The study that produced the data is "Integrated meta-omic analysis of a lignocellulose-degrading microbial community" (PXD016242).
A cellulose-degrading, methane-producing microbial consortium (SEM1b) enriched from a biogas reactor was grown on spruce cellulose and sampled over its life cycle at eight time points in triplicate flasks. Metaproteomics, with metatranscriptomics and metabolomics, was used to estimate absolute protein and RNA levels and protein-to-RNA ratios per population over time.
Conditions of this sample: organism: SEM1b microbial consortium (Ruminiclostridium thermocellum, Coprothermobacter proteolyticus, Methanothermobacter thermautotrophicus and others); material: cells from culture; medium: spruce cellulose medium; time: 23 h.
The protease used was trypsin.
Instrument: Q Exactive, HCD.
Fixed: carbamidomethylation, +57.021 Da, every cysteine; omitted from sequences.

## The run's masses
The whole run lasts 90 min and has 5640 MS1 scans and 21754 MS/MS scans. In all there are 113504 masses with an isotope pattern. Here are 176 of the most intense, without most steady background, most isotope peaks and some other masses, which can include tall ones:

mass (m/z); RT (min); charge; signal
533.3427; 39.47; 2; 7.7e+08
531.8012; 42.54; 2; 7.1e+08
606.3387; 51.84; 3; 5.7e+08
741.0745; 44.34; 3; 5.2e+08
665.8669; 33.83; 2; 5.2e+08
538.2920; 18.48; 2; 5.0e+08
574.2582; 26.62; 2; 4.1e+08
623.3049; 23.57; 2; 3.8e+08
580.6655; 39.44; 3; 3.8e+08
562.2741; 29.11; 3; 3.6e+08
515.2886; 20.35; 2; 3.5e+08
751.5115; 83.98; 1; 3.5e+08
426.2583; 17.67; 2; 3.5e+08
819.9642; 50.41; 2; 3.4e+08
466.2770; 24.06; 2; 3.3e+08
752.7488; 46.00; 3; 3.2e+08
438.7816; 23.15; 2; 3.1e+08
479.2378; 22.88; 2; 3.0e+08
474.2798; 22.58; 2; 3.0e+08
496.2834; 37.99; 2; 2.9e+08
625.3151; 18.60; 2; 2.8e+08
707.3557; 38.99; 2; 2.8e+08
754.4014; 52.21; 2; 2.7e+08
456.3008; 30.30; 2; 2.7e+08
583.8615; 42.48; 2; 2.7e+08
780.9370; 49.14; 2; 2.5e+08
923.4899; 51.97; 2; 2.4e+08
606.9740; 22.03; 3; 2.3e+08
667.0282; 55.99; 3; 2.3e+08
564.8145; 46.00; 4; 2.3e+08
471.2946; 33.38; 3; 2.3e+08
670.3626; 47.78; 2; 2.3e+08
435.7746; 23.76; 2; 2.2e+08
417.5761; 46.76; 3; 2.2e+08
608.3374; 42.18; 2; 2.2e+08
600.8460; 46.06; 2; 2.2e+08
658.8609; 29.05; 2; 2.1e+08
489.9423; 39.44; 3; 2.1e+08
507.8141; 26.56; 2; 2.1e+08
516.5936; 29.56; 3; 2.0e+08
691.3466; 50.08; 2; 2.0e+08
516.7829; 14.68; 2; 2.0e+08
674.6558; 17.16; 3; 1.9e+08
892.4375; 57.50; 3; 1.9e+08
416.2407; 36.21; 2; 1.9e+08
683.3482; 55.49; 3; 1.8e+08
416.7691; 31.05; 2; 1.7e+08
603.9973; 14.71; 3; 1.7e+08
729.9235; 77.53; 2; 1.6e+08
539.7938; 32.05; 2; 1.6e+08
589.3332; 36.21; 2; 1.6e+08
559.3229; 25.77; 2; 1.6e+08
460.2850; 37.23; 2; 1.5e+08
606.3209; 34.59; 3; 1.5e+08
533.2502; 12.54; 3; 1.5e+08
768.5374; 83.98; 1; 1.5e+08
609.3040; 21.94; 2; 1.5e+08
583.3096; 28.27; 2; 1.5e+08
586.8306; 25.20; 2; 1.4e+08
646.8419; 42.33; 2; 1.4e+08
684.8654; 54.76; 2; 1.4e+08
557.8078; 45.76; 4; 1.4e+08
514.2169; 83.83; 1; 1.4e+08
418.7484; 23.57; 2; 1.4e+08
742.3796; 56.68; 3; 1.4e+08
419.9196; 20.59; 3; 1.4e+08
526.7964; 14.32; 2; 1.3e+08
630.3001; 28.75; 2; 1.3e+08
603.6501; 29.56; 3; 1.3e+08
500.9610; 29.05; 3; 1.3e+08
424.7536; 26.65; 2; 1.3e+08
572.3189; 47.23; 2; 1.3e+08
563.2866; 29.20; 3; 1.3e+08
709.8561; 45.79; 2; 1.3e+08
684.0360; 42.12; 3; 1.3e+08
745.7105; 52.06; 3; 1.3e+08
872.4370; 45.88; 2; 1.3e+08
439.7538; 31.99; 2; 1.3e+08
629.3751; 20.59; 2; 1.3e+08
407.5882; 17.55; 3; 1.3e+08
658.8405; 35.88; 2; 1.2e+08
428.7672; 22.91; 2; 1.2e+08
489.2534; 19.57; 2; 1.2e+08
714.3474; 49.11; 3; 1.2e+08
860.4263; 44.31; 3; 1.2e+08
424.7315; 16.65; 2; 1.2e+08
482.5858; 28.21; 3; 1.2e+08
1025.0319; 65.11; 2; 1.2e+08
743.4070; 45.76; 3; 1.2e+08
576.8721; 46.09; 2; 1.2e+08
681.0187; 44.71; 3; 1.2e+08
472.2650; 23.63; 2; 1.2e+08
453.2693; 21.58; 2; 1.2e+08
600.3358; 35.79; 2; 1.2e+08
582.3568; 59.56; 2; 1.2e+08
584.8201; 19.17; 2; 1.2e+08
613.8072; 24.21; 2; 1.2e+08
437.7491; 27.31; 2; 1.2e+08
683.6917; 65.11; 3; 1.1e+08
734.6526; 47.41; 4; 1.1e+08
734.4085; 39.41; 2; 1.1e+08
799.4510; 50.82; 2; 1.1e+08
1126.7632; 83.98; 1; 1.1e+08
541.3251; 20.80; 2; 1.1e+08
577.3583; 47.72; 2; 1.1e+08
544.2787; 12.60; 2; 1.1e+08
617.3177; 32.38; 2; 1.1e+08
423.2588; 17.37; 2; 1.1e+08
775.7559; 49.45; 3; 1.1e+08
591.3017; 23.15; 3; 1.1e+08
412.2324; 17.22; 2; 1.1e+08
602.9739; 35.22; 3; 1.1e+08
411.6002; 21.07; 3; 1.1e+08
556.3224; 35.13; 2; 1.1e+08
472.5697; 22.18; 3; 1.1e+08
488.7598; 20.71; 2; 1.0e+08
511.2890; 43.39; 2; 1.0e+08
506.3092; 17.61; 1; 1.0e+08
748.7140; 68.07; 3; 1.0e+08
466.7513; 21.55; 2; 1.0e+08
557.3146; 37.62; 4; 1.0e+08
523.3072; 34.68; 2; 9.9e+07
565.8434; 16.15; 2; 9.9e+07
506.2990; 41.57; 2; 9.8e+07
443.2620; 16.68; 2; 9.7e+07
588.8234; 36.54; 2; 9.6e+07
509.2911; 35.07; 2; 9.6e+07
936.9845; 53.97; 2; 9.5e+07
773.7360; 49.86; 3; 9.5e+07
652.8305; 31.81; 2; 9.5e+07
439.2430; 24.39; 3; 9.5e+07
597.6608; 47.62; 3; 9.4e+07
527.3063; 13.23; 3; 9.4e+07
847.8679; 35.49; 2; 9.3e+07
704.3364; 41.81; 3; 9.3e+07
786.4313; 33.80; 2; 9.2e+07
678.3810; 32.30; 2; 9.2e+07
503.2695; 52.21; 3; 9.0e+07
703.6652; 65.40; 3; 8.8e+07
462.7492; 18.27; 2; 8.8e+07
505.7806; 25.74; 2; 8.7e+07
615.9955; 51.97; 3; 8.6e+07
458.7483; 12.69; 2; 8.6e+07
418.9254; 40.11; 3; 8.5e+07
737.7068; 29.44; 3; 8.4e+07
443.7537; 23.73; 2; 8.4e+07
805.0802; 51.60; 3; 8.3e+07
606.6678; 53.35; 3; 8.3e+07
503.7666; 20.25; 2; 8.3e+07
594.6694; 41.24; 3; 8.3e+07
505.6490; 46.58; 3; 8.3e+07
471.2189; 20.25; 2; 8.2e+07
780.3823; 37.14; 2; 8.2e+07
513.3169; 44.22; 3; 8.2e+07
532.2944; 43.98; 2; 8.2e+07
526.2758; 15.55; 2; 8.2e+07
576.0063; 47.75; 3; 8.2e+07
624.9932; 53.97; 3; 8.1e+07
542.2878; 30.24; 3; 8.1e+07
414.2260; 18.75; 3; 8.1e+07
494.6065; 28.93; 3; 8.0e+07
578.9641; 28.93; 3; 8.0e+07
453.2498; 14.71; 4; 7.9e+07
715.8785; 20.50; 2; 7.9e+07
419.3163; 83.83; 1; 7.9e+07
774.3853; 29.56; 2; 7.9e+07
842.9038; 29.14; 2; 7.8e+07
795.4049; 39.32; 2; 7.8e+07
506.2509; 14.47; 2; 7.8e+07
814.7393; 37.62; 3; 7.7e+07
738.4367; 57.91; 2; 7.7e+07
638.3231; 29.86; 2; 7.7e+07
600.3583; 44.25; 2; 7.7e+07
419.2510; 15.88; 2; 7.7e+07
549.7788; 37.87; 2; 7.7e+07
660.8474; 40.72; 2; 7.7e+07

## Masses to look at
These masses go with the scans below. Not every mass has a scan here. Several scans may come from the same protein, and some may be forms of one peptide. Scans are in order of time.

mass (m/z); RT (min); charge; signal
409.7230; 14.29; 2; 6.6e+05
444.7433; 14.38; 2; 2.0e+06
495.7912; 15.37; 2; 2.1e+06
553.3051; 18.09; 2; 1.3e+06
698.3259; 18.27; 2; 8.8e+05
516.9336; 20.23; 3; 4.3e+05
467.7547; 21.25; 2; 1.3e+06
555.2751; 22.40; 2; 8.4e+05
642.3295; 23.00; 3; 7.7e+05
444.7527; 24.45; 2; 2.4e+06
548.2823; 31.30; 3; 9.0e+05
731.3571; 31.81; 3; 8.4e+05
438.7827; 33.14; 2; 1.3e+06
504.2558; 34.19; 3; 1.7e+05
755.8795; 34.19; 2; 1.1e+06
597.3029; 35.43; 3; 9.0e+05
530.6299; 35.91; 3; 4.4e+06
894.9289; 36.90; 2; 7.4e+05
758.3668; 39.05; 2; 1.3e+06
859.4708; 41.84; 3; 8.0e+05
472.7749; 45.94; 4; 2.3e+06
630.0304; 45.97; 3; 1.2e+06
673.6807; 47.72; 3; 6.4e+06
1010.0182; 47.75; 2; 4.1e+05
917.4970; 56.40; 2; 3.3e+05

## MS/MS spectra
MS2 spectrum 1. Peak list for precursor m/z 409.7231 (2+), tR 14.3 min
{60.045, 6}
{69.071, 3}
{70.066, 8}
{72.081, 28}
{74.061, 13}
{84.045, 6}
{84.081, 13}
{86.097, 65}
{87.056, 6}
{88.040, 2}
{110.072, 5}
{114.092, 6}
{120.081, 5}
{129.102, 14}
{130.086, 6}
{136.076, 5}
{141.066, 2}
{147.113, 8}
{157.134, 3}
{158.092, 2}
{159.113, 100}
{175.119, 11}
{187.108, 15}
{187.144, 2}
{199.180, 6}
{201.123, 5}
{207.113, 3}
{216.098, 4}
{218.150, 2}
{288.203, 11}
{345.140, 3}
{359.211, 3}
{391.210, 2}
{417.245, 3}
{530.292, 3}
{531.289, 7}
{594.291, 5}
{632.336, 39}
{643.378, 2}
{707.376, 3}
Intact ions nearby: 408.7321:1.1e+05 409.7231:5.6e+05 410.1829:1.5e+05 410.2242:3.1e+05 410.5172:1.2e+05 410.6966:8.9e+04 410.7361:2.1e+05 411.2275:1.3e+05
Explained peaks: a1 60.045, immonium V 72.081, immonium T 74.061, immonium E-H2O 84.045, immonium L/I 86.097, immonium N 87.056, y1-NH3 158.092, a2 159.113, y1 175.119, b2 187.108, VT internal 201.123, TN internal 216.098, y2 288.203, TNE internal 345.140, y3 417.245, y4 531.289, y5 632.336
Peptide: SVTNEIR (prob. 0.99)

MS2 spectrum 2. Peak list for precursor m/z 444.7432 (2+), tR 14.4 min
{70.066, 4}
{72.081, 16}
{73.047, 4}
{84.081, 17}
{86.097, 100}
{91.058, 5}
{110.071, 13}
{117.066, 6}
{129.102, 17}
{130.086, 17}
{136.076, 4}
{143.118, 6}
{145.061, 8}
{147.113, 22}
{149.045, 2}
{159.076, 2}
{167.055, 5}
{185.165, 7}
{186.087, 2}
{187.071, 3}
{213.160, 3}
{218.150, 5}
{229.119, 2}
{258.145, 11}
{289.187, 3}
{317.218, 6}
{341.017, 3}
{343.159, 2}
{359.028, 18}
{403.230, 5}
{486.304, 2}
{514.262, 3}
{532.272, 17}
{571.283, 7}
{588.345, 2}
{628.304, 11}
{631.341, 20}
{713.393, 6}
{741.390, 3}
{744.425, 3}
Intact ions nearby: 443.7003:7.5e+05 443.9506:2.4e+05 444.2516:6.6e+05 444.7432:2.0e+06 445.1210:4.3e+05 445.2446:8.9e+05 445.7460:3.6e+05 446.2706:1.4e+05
Explained peaks: immonium V 72.081, immonium K-NH3 84.081, immonium L/I 86.097, a2 117.066, y1-H2O 129.102, y1-NH3 130.086, b2 145.061, y1 147.113, LV-CO internal 185.165, NA internal 186.087, LV internal 213.160, y2 218.150, VE internal 229.119, b3 258.145, y3 289.187, VEN internal 343.159, y4 403.230, y5-H2O 514.262, y5 532.272, y6 631.341, y7 744.425
Peptide: SGLVENAAK (prob. 0.99)

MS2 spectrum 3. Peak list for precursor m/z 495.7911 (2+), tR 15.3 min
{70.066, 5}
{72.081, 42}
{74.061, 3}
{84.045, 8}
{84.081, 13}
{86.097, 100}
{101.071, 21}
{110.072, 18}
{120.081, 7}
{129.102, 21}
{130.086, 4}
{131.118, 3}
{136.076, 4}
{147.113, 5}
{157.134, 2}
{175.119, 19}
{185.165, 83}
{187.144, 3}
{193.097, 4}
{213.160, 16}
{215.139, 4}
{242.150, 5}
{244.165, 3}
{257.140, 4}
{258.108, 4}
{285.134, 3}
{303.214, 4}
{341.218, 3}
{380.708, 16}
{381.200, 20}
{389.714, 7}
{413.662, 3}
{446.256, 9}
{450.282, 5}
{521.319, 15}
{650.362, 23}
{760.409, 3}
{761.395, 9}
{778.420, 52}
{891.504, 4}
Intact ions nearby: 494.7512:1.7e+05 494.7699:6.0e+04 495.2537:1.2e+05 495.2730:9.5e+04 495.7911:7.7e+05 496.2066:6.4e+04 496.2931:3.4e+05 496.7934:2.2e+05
Explained peaks: immonium V 72.081, immonium E-H2O 84.045, immonium K-NH3 84.081, immonium L/I 86.097, immonium Q 101.071, immonium F 120.081, y1 175.119, a2 185.165, b2 213.160, IQ internal 242.150, QE internal 258.108, y2 303.214, b3 341.218, y6-H2O++ 380.708, y6-NH3++ 381.200, y6++ 389.714, y7++ 446.256, y3 450.282, y4 521.319, y5 650.362, y6-H2O 760.409, y6-NH3 761.395, y6 778.420, y7 891.504
Peptide: VIQEAFKR (prob. 0.99)

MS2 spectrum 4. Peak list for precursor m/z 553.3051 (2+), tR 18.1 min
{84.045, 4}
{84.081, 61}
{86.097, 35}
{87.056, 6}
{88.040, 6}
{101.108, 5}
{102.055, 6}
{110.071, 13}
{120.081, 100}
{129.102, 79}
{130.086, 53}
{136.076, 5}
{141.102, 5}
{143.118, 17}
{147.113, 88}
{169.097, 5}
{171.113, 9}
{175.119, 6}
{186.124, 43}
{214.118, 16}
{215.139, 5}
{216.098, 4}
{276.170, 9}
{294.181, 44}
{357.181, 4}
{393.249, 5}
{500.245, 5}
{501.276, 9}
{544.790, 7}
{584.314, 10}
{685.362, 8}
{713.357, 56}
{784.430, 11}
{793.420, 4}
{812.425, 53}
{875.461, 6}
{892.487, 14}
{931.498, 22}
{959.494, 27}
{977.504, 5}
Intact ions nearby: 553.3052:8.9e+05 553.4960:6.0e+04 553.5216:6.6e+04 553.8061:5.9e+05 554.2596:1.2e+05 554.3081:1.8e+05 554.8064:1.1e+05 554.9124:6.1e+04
Explained peaks: immonium E-H2O 84.045, immonium K-NH3 84.081, a1 87.056, immonium D 88.040, immonium K 101.108, immonium E 102.055, immonium F 120.081, y1-H2O 129.102, y1-NH3 130.086, y1 147.113, a2 186.124, b2 214.118, y2-H2O 276.170, y2 294.181, b6++ 357.181, y3 393.249, VRDE internal 500.245, precursor-NH3++ 544.790, b5 584.314, a6 685.362, b6 713.357, a7 784.430, y6 793.420, b7 812.425, y7-NH3 875.461, y7 892.487, a8 931.498, b8 959.494
Peptide: NVVRDEVFK (prob. 0.99)

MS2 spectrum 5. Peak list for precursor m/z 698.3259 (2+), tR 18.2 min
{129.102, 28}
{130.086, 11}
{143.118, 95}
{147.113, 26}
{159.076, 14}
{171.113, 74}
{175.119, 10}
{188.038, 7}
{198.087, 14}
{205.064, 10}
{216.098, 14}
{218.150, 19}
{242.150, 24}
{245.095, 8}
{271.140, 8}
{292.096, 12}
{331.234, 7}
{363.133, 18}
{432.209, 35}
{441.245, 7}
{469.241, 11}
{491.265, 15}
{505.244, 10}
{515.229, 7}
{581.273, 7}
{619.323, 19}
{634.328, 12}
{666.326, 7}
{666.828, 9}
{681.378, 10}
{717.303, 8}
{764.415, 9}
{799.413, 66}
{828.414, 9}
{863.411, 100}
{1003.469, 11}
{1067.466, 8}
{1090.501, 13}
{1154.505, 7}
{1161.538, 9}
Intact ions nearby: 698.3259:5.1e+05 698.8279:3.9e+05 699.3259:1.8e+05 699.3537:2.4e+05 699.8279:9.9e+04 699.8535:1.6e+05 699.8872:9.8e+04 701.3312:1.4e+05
Explained peaks: y1-H2O 129.102, y1-NH3 130.086, a2 143.118, y1 147.113, AS internal 159.076, b2 171.113, ASG-H2O internal 198.087, GM[Oxidation] internal 205.064, ASG internal 216.098, y2 218.150, b3 242.150, M[Oxidation]P internal 245.095, SGM[Oxidation] internal 292.096, y3 331.234, ASGM[Oxidation] internal 363.133, y8++ 432.209, b6-CH4SO 469.241, y4 491.265, b6-H2O 515.229, y6 619.323, precursor-CH4SO++ 666.326, precursor-CH4SO++ M+1 666.828, y8-CH4SO 799.413, y8 863.411, y10-CH4SO 1003.469, y10 1067.466, y11-CH4SO 1090.501, y11 1154.505, y12-CH4SO 1161.538
Peptide: GIASGM[Oxidation]PM[Oxidation]GACLAK (prob. 0.99)

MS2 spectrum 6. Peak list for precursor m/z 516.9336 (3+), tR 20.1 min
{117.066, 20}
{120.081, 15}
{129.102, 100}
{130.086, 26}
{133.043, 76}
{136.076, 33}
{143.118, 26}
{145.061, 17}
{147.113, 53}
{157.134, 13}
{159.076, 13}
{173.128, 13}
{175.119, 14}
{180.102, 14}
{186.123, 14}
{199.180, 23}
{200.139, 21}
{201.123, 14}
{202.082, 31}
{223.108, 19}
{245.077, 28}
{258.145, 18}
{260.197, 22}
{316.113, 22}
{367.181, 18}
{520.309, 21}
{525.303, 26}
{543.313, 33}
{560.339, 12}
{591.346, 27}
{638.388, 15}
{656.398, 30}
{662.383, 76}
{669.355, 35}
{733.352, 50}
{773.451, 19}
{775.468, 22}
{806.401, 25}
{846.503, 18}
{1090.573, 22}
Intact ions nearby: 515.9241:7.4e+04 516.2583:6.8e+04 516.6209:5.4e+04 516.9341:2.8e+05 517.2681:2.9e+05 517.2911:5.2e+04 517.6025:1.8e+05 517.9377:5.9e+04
Explained peaks: a2 117.066, y1-H2O 129.102, y1-NH3 130.086, b2 145.061, y1 147.113, DEA internal 316.113, y5 520.309, y6 591.346, y7 662.383, y8 775.468, y9 846.503, y11 1090.573
Peptide: GSSNIDEAIAASTGKK (prob. 0.99)

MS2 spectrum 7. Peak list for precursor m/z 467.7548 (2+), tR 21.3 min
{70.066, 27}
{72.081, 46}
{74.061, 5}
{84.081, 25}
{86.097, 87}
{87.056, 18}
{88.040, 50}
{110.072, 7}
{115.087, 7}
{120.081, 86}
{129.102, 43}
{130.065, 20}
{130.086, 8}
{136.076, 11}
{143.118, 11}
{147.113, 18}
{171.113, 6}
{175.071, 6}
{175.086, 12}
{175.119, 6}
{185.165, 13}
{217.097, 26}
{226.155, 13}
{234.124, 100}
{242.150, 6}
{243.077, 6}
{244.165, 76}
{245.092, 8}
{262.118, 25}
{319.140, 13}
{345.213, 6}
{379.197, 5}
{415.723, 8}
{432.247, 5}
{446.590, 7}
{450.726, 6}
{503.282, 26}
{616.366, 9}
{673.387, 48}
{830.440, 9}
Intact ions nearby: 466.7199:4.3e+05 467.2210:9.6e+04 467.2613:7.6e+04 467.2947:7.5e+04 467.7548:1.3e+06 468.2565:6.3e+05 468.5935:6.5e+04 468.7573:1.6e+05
Explained peaks: immonium P 70.066, immonium T 74.061, immonium K-NH3 84.081, immonium L/I 86.097, a1 87.056, immonium F 120.081, y1-H2O 129.102, y1-NH3 130.086, GI-CO internal 143.118, y1 147.113, GI internal 171.113, y2-H2O 226.155, a2 234.124, GIA internal 242.150, y2 244.165, b2-NH3 245.092, b2 262.118, b3 319.140, y3 345.213, y4 432.247, y5 503.282, y6 616.366, y7 673.387
Peptide: NFGIASTPK (prob. 0.99)

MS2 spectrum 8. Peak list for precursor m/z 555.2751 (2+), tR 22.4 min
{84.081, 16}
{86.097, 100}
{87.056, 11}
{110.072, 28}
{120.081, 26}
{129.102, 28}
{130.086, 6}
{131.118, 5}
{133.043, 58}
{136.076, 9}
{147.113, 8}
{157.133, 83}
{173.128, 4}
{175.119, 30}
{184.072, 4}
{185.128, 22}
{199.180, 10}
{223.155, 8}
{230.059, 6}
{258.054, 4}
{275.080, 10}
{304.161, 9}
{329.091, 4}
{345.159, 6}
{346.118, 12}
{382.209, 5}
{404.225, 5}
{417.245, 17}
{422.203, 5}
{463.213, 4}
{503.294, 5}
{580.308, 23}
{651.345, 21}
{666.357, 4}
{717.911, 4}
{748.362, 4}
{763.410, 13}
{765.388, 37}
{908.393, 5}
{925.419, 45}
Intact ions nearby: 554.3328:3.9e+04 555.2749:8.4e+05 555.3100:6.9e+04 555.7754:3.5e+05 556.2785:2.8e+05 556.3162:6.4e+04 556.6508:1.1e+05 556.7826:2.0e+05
Explained peaks: no ion series assigned
Peptide: unknown

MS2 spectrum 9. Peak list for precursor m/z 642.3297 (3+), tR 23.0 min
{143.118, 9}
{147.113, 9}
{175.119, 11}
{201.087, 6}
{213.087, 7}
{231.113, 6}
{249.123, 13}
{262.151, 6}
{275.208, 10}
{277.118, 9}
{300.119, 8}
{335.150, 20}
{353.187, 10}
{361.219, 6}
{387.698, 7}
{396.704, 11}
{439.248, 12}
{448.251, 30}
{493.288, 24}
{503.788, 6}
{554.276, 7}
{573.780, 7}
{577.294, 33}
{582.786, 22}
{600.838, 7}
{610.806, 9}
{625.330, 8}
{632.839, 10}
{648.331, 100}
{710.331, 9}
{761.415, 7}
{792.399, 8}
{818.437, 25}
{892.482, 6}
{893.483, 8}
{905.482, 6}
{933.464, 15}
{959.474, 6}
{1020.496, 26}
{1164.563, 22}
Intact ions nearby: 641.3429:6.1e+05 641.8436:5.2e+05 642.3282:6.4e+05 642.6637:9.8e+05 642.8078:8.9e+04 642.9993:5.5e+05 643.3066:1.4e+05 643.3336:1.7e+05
Explained peaks: y1 175.119, AE internal 201.087, PD internal 213.087, y2 262.151, PDS internal 300.119, b7++ 353.187, y3 361.219, b8-H2O++ 387.698, b8++ 396.704, y4 448.251, b5 493.288, b11++ 554.276, b12-H2O++ 573.780, y5 577.294, b12++ 582.786, y12++ 610.806, y6 648.331, y7 761.415, b8 792.399, y8 818.437, b9 905.482, y9 933.464, y10 1020.496, b12 1164.563
Peptide: KGIGHPDSISDGIAESVSR (prob. 0.99)

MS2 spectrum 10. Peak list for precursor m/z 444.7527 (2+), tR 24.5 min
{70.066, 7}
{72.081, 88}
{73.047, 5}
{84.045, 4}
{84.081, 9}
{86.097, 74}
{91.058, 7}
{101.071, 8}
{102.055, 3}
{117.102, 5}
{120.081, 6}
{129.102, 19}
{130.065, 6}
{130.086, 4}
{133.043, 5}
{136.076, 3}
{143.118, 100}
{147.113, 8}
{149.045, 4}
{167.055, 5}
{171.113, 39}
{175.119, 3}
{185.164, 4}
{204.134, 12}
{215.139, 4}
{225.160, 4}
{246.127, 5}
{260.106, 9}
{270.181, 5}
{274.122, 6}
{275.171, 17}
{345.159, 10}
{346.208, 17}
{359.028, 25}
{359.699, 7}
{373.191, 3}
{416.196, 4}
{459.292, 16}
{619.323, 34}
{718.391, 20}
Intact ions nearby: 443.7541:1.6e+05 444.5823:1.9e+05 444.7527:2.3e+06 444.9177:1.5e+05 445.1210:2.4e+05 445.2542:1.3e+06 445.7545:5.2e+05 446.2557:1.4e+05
Explained peaks: immonium V 72.081, immonium K-NH3 84.081, immonium L/I 86.097, y1-H2O 129.102, y1-NH3 130.086, immonium C(cam) 133.043, a2 143.118, y1 147.113, b2 171.113, y2 204.134, CL-CO internal 246.127, VC internal 260.106, b3 270.181, CL internal 274.122, y3 275.171, CLA internal 345.159, y4 346.208, y7++ 359.699, LVC internal 373.191, CLAA internal 416.196, y5 459.292, y6 619.323, y7 718.391
Peptide: GLVCLAAGK (prob. 0.99)

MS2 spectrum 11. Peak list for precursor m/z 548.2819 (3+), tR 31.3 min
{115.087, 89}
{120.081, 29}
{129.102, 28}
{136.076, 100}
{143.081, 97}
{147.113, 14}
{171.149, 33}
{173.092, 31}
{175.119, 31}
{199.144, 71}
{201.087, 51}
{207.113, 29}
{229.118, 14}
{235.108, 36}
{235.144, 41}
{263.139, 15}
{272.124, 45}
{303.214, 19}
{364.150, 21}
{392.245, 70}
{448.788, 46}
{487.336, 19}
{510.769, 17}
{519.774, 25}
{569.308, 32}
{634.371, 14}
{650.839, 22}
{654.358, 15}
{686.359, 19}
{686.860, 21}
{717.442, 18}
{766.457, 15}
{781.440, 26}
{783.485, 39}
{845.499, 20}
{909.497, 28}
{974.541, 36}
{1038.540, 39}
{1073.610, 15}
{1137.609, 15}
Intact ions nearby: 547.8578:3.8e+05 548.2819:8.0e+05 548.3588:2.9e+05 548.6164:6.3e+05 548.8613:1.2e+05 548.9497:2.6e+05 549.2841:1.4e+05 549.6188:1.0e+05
Explained peaks: a2 115.087, immonium F 120.081, y1-H2O 129.102, immonium Y 136.076, b2 143.081, y1 147.113, AE-CO internal 173.092, AE internal 201.087, AY-CO internal 207.113, VE internal 229.118, AY internal 235.108, YV-CO internal 235.144, YV internal 263.139, b3 272.124, y2 303.214, EAY internal 364.150, y4 487.336, y8-H2O++ 510.769, y8++ 519.774, y9++ 569.308, y5 634.371, y10++ 650.839, y11-CH4SO++ 654.358, y11++ 686.359, y11++ M+1 686.860, y6-CH4SO 717.442, y6 781.440, y7-CH4SO 845.499, y7 909.497, y8-CH4SO 974.541, y8 1038.540, y9-CH4SO 1073.610, y9 1137.609
Peptide: AAEAYVEQFM[Oxidation]ALRK (prob. 0.99)

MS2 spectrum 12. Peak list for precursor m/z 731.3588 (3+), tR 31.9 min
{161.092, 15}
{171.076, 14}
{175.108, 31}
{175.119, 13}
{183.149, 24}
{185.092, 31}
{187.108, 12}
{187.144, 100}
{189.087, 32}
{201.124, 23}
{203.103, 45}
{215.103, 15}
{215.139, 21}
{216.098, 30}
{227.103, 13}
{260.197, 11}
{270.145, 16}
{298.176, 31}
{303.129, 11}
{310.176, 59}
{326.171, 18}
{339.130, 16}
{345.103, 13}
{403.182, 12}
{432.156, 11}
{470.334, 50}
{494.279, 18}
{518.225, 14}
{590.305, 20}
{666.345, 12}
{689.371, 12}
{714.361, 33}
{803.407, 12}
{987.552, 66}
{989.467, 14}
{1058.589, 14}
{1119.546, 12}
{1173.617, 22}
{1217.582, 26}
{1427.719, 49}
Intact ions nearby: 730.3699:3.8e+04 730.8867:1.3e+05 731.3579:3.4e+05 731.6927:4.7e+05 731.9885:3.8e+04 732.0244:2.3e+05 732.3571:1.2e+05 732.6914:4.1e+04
Explained peaks: a2 175.108, b2-H2O 185.092, b2 203.103, b3-H2O 298.176, SQS internal 303.129, y2 310.176, PID internal 326.171, y5 666.345, y12++ 714.361, y6 803.407, y8 989.467, y10 1217.582, y12 1427.719
Peptide: TTISQSM[Oxidation]PIDLDAHQIDYK (prob. 0.90)

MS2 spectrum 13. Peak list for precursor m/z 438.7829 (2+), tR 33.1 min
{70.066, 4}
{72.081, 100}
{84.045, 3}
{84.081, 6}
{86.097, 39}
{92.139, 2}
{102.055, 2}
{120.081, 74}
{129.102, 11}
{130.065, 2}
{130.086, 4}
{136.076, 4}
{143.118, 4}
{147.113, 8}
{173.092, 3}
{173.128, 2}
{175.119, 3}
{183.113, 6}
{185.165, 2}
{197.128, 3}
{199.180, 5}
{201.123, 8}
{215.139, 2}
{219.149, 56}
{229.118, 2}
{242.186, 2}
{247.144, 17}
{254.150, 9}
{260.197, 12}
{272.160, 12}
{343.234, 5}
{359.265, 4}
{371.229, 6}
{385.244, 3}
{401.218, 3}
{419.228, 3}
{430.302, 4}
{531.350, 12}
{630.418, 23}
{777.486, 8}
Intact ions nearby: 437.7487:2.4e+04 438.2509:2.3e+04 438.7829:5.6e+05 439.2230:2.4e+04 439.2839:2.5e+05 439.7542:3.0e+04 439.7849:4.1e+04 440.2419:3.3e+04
Explained peaks: immonium V 72.081, immonium K-NH3 84.081, immonium L/I 86.097, immonium F 120.081, y1-H2O 129.102, y1-NH3 130.086, y1 147.113, TA internal 173.092, VT-CO internal 173.128, VT-H2O internal 183.113, VT internal 201.123, a2 219.149, y2-H2O 242.186, b2 247.144, VTA-H2O internal 254.150, y2 260.197, VTA internal 272.160, y3 359.265, VTAV internal 371.229, TAVL internal 385.244, FVTA internal 419.228, y4 430.302, y5 531.350, y6 630.418, y7 777.486
Peptide: VFVTAVLK (prob. 0.99)

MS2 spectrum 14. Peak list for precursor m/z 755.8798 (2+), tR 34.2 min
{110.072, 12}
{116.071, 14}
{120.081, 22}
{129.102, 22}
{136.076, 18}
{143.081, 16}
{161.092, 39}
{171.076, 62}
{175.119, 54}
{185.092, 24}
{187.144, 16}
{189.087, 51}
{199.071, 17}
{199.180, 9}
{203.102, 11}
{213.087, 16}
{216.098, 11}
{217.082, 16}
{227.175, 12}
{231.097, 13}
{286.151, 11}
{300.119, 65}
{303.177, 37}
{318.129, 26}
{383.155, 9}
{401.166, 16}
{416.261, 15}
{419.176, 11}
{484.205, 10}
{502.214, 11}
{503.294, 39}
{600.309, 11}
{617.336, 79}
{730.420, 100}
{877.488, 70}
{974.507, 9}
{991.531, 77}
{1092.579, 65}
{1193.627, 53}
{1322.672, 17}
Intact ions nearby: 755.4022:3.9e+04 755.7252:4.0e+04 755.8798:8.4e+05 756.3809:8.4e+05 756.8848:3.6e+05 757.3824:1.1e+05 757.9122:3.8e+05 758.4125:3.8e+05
Explained peaks: immonium F 120.081, a2 161.092, b2-H2O 171.076, y1 175.119, TT-H2O internal 185.092, b2 189.087, SE-H2O internal 199.071, TT internal 203.102, ET-H2O internal 213.087, TN internal 216.098, SE internal 217.082, ET internal 231.097, y2-NH3 286.151, b3-H2O 300.119, y2 303.177, b3 318.129, b4-H2O 401.166, y3 416.261, b4 419.176, b5-H2O 502.214, y4 503.294, y5-NH3 600.309, y5 617.336, y6 730.420, y7 877.488, y8-NH3 974.507, y8 991.531, y9 1092.579, y10 1193.627, y11 1322.672
Peptide: TSETTNFLNSIQR (prob. 0.99)

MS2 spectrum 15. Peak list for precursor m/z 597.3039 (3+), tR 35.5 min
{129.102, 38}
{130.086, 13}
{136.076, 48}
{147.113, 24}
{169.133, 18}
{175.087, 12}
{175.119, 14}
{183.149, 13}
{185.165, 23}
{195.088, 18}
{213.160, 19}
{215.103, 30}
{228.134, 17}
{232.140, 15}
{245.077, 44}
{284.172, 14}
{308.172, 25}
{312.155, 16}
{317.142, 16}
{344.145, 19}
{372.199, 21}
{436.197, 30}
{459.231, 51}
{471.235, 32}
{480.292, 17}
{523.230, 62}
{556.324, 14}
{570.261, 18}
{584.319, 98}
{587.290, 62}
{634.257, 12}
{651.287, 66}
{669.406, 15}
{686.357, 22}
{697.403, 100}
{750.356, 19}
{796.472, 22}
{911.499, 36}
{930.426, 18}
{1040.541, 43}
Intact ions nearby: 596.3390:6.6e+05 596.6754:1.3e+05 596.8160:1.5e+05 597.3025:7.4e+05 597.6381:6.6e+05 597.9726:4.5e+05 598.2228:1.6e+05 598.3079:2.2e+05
Explained peaks: immonium Y 136.076, y1 175.119, IV-CO internal 185.165, b2 195.088, IV internal 213.160, VD internal 215.103, VQ internal 228.134, y2 232.140, DE internal 245.077, b3 308.172, y6-H2O++ 317.142, VDE internal 344.145, y4-CH4SO 372.199, y4 436.197, y5-CH4SO 459.231, b4 471.235, y5 523.230, a5 556.324, b5 584.319, y6-CH4SO 587.290, y6-NH3 634.257, y6 651.287, a6 669.406, y7-CH4SO 686.357, b6 697.403, y7 750.356, b7 796.472, b8 911.499, y9-CH4SO 930.426, b9 1040.541
Peptide: HGIYLIVDEVQSGM[Oxidation]GR (prob. 0.99)

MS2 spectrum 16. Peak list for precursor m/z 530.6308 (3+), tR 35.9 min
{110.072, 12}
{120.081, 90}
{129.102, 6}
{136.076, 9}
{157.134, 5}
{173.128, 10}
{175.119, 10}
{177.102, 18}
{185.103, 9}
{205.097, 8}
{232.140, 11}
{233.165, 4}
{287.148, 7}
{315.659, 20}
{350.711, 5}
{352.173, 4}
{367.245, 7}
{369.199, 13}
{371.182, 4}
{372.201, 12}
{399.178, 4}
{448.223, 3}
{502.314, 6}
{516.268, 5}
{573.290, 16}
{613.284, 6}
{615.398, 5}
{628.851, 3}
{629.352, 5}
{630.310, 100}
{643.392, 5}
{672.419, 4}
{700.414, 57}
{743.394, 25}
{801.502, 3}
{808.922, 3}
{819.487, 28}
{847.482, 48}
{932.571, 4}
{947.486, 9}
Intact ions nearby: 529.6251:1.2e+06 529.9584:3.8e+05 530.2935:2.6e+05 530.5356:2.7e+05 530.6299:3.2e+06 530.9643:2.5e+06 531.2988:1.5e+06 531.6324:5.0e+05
Explained peaks: immonium H 110.072, immonium F 120.081, immonium Y 136.076, y1 175.119, GF-CO internal 177.102, y3++ 185.103, GF internal 205.097, y2 232.140, y5++ 287.148, y6++ 315.659, b6++ 350.711, y3-NH3 352.173, b3 367.245, y3 369.199, y7++ 372.201, GGFH internal 399.178, y4 516.268, y5 573.290, y6-NH3 613.284, a5 615.398, y6 630.310, b5 643.392, a6 672.419, b6 700.414, y7 743.394, a7 819.487, b7 847.482, y9 947.486
Peptide: RPLYIGFLGGFHGR (prob. 0.99)

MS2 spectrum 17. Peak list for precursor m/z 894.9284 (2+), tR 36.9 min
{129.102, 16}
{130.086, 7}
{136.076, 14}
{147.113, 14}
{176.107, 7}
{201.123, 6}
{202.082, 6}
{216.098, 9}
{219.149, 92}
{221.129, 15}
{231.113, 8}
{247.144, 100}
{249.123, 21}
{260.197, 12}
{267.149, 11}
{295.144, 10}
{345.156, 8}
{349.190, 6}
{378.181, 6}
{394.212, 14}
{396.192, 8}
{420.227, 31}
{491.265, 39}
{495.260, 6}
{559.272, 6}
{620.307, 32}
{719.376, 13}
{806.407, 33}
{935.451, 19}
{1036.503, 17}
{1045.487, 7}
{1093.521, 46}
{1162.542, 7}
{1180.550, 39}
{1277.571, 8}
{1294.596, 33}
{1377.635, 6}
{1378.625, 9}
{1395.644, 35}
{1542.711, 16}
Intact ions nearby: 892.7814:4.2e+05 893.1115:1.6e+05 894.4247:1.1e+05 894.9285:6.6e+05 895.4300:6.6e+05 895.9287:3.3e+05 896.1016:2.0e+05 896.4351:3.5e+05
Explained peaks: y1-H2O 129.102, y1-NH3 130.086, y1 147.113, NS internal 202.082, TN internal 216.098, a2 219.149, FT-CO internal 221.129, FT-H2O internal 231.113, b2 247.144, FT internal 249.123, y2 260.197, FF-CO internal 267.149, FF internal 295.144, ACI internal 345.156, FFT-H2O internal 378.181, b3 394.212, FFT internal 396.192, y3 420.227, y4 491.265, b4 495.260, y5 620.307, y6 719.376, y7 806.407, y8 935.451, y9 1036.503, y10 1093.521, y11-H2O 1162.542, y11 1180.550, y12-NH3 1277.571, y12 1294.596, y13-H2O 1377.635, y13-NH3 1378.625, y13 1395.644, y14 1542.711
Peptide: VFFTNSGTESVEACIK (prob. 0.99)

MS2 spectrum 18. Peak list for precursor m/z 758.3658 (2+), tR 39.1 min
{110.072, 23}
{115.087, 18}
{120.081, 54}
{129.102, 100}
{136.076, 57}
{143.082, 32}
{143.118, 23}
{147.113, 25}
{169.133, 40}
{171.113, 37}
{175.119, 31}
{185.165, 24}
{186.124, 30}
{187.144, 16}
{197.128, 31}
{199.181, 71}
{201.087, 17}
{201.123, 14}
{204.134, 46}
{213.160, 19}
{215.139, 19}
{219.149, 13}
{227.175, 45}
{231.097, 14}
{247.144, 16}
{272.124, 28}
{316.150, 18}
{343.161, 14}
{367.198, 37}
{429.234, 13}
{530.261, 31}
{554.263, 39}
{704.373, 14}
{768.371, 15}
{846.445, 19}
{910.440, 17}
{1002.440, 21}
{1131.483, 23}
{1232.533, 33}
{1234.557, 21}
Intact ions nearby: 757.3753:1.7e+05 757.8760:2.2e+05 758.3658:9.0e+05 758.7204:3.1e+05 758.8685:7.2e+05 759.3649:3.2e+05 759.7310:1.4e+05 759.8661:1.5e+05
Explained peaks: a2 115.087, immonium F 120.081, immonium Y 136.076, b2 143.082, y1 175.119, b3 272.124, b4 343.161, y7-CH4SO 846.445, y7 910.440
Peptide: AAEAYVEQFM[Oxidation]ALR with an M+1 precursor (prob. 0.30) or something else (prob. 0.70)

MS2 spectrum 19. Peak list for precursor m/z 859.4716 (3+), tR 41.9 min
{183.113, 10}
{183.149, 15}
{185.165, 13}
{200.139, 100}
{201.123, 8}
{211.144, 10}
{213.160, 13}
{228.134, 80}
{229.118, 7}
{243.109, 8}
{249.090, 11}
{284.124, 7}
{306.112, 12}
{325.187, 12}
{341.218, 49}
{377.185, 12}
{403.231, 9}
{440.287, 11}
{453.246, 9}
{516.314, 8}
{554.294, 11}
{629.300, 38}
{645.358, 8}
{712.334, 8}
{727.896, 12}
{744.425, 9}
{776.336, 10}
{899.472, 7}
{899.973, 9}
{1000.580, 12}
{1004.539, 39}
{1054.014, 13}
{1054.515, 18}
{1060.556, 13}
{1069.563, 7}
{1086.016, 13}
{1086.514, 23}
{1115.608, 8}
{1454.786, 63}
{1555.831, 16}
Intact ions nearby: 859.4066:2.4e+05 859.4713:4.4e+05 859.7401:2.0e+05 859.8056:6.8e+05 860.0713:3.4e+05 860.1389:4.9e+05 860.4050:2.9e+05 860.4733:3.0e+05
Explained peaks: PL-CO internal 183.149, IV-CO internal 185.165, a2 200.139, VE-CO internal 201.123, PL internal 211.144, IV internal 213.160, b2 228.134, VE internal 229.118, NQ internal 243.109, PLN internal 325.187, b3 341.218, y3 403.231, b4 440.287, PLNQ internal 453.246, y4 516.314, PLNQT internal 554.294, y5 645.358, y12++ 727.896, y6 744.425, y15++ 899.472, y15++ M+1 899.973, y8 1000.580, y17++ 1004.539, y18-NH3++ 1060.556, y9 1115.608, y12 1454.786, y13 1555.831
Peptide: NIIVEPLNQTPIEDQKVEIVER (prob. 0.99)

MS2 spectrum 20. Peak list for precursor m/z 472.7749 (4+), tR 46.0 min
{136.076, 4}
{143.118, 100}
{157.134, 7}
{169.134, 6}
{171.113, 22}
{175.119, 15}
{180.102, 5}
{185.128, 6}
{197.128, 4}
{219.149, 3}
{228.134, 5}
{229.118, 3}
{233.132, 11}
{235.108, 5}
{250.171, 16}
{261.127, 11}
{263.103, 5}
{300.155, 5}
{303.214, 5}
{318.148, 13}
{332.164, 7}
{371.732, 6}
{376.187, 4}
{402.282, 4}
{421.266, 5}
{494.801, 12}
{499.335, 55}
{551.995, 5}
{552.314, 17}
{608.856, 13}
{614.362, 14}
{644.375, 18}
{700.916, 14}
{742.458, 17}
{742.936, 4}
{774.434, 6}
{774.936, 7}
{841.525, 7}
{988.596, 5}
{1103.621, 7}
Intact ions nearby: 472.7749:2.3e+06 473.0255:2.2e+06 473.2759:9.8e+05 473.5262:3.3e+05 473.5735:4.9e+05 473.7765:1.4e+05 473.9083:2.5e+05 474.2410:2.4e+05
Explained peaks: a2 143.118, LA-CO internal 157.134, PV-CO internal 169.134, b2 171.113, y1 175.119, LA internal 185.128, PV internal 197.128, b3 228.134, ID internal 229.118, LM[Oxidation]-CO internal 233.132, DF-CO internal 235.108, y4++ 250.171, LM[Oxidation] internal 261.127, DF internal 263.103, AID internal 300.155, y2 303.214, GLM[Oxidation] internal 318.148, M[Oxidation]LA internal 332.164, y6++ 371.732, IDF internal 376.187, y3 402.282, y7++ 421.266, y8++ 494.801, y4 499.335, y9++ 552.314, y10++ 608.856, y5 614.362, y11++ 644.375, y12++ 700.916, y6 742.458, y13++ 774.434, y13++ M+1 774.936, y7 841.525, y8 988.596, y9 1103.621
Peptide: GIGLM[Oxidation]LAIDFVKDPVKR (prob. 0.99)

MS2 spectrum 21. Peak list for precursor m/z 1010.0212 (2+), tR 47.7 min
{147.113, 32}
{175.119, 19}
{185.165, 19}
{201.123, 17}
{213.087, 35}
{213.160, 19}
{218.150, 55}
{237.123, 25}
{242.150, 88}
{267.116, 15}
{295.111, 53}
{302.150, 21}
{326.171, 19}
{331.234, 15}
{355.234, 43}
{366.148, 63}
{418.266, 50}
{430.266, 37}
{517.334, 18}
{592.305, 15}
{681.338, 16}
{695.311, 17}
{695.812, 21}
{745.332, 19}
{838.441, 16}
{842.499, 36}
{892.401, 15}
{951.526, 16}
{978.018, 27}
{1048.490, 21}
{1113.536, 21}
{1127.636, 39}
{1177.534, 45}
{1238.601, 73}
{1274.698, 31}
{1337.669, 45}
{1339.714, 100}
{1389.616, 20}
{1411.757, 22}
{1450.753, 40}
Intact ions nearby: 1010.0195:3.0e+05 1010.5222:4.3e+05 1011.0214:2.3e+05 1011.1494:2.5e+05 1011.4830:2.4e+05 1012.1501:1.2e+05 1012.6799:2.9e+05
Explained peaks: y1 147.113, IV-CO internal 185.165, y2-NH3 201.123, PD internal 213.087, IV internal 213.160, y2 218.150, a2 267.116, b2 295.111, b3-CH4SO 302.150, VEP internal 326.171, y3 331.234, b3 366.148, y4 418.266, y5 517.334, b6-CH4SO 681.338, b12++ 695.311, b12++ M+1 695.812, b6 745.332, y8 842.499, b7 892.401, precursor-CH4SO++ 978.018, b9 1048.490, b10-CH4SO 1113.536, y11 1127.636, b10 1177.534, y12 1274.698, b12 1389.616, y13 1411.757
Peptide: M[Oxidation]FAIEHFGVEPDIVSIAK (prob. 0.99)

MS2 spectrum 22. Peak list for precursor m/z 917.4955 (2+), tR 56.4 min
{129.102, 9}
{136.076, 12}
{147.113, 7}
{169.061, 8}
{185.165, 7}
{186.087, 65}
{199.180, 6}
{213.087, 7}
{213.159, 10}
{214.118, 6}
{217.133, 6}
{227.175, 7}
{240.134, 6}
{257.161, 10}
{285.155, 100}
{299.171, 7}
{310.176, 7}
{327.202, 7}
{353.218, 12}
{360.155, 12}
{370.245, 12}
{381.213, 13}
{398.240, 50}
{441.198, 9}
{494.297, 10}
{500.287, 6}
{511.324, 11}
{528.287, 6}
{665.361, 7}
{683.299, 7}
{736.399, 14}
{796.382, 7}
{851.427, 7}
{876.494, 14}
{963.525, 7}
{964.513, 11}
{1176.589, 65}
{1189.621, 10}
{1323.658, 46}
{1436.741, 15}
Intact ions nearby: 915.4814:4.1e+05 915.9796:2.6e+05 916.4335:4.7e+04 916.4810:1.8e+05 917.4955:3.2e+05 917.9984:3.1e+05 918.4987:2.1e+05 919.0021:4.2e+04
Explained peaks: y1-H2O 129.102, immonium Y 136.076, y1 147.113, b2-NH3 169.061, VL-CO internal 185.165, b2 186.087, LI-CO internal 199.180, PD internal 213.087, VL internal 213.159, NV internal 214.118, LI internal 227.175, a3 257.161, b3 285.155, NIA internal 299.171, y2 310.176, NVL internal 327.202, FPD internal 360.155, a4 370.245, y3 381.213, b4 398.240, PDLD internal 441.198, y4 494.297, b5 511.324, y6 665.361, y7 736.399, y8 851.427, y9 964.513, y11 1176.589, y12 1323.658, y13 1436.741
Peptide: ANVLIFPDLDAGNIAYK (prob. 0.99)

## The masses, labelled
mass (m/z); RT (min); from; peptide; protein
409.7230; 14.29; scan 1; SVTNEIR; Type IV pilus assembly protein PilM (A3DIV6)
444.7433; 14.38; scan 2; SGLVENAAK; 4-aminobutyrate aminotransferase (B5Y9D6)
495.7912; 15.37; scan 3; VIQEAFKR; 4-aminobutyrate aminotransferase (B5Y9D6)
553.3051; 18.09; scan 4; NVVRDEVFK; mat
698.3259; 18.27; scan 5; GIASGM[Oxidation]PM[Oxidation]GACLAK; 4-aminobutyrate aminotransferase (B5Y9D6)
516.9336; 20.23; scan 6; GSSNIDEAIAASTGKK; Type IV pilus assembly protein PilM (A3DIV6)
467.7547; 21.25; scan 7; NFGIASTPK; Type IV pilus assembly protein PilM (A3DIV6)
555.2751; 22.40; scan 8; unknown; -
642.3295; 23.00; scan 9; KGIGHPDSISDGIAESVSR; mat
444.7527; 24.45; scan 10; GLVCLAAGK; 4-aminobutyrate aminotransferase (B5Y9D6)
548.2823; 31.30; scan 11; AAEAYVEQFM[Oxidation]ALRK; ESAT-6-like protein (A3DD43)
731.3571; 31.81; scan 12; TTISQSM[Oxidation]PIDLDAHQIDYK; Type IV pilus assembly protein PilM (A3DIV6)
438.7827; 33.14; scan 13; VFVTAVLK; Type IV pilus assembly protein PilM (A3DIV6)
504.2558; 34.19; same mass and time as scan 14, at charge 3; TSETTNFLNSIQR; ESAT-6-like protein (A3DD43)
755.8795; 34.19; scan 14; TSETTNFLNSIQR; ESAT-6-like protein (A3DD43)
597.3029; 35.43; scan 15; HGIYLIVDEVQSGM[Oxidation]GR; 4-aminobutyrate aminotransferase (B5Y9D6)
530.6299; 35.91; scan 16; RPLYIGFLGGFHGR; 4-aminobutyrate aminotransferase (B5Y9D6)
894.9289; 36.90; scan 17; VFFTNSGTESVEACIK; 4-aminobutyrate aminotransferase (B5Y9D6)
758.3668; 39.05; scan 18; AAEAYVEQFM[Oxidation]ALR with an M+1 precursor (only a guess); ESAT-6-like protein (A3DD43), if the peptide is right
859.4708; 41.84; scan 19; NIIVEPLNQTPIEDQKVEIVER; mat
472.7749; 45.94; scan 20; GIGLM[Oxidation]LAIDFVKDPVKR; 4-aminobutyrate aminotransferase (B5Y9D6)
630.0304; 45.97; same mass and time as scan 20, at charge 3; GIGLM[Oxidation]LAIDFVKDPVKR; 4-aminobutyrate aminotransferase (B5Y9D6)
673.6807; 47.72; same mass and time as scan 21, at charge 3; M[Oxidation]FAIEHFGVEPDIVSIAK; 4-aminobutyrate aminotransferase (B5Y9D6)
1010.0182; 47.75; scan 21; M[Oxidation]FAIEHFGVEPDIVSIAK; 4-aminobutyrate aminotransferase (B5Y9D6)
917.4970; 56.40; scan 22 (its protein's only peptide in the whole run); ANVLIFPDLDAGNIAYK; pta (rests on one peptide)

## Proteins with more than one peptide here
- Scans 1, 6, 7, 12 and 13: 5 peptides of Type IV pilus assembly protein PilM (Cthe_2686, A3DIV6, Acetivibrio thermocellus). These scans cover residues 38-46, 59-65, 108-126, 141-148 and 234-249 of its 367 residues.
- Scans 2, 3, 5, 10, 15, 16, 17, 20 and 21: 9 peptides of 4-aminobutyrate aminotransferase (COPRO5265_1072, B5Y9D6, Coprothermobacter proteolyticus). These scans cover residues 116-131, 139-152, 250-265, 269-300, 334-342, 366-382 and 392-408 of its 440 residues.
- Scans 4, 9 and 19: 3 peptides of S-adenosylmethionine synthase (mat, O27429, Methanothermobacter thermautotrophicus). These scans cover residues 3-43 and 231-239 of its 401 residues.
- Scans 11 and 14: 2 peptides of ESAT-6-like protein (Cthe_0637, A3DD43, Acetivibrio thermocellus). These scans cover residues 23-35 and 48-61 of its 100 residues. Scan 18 may belong here too.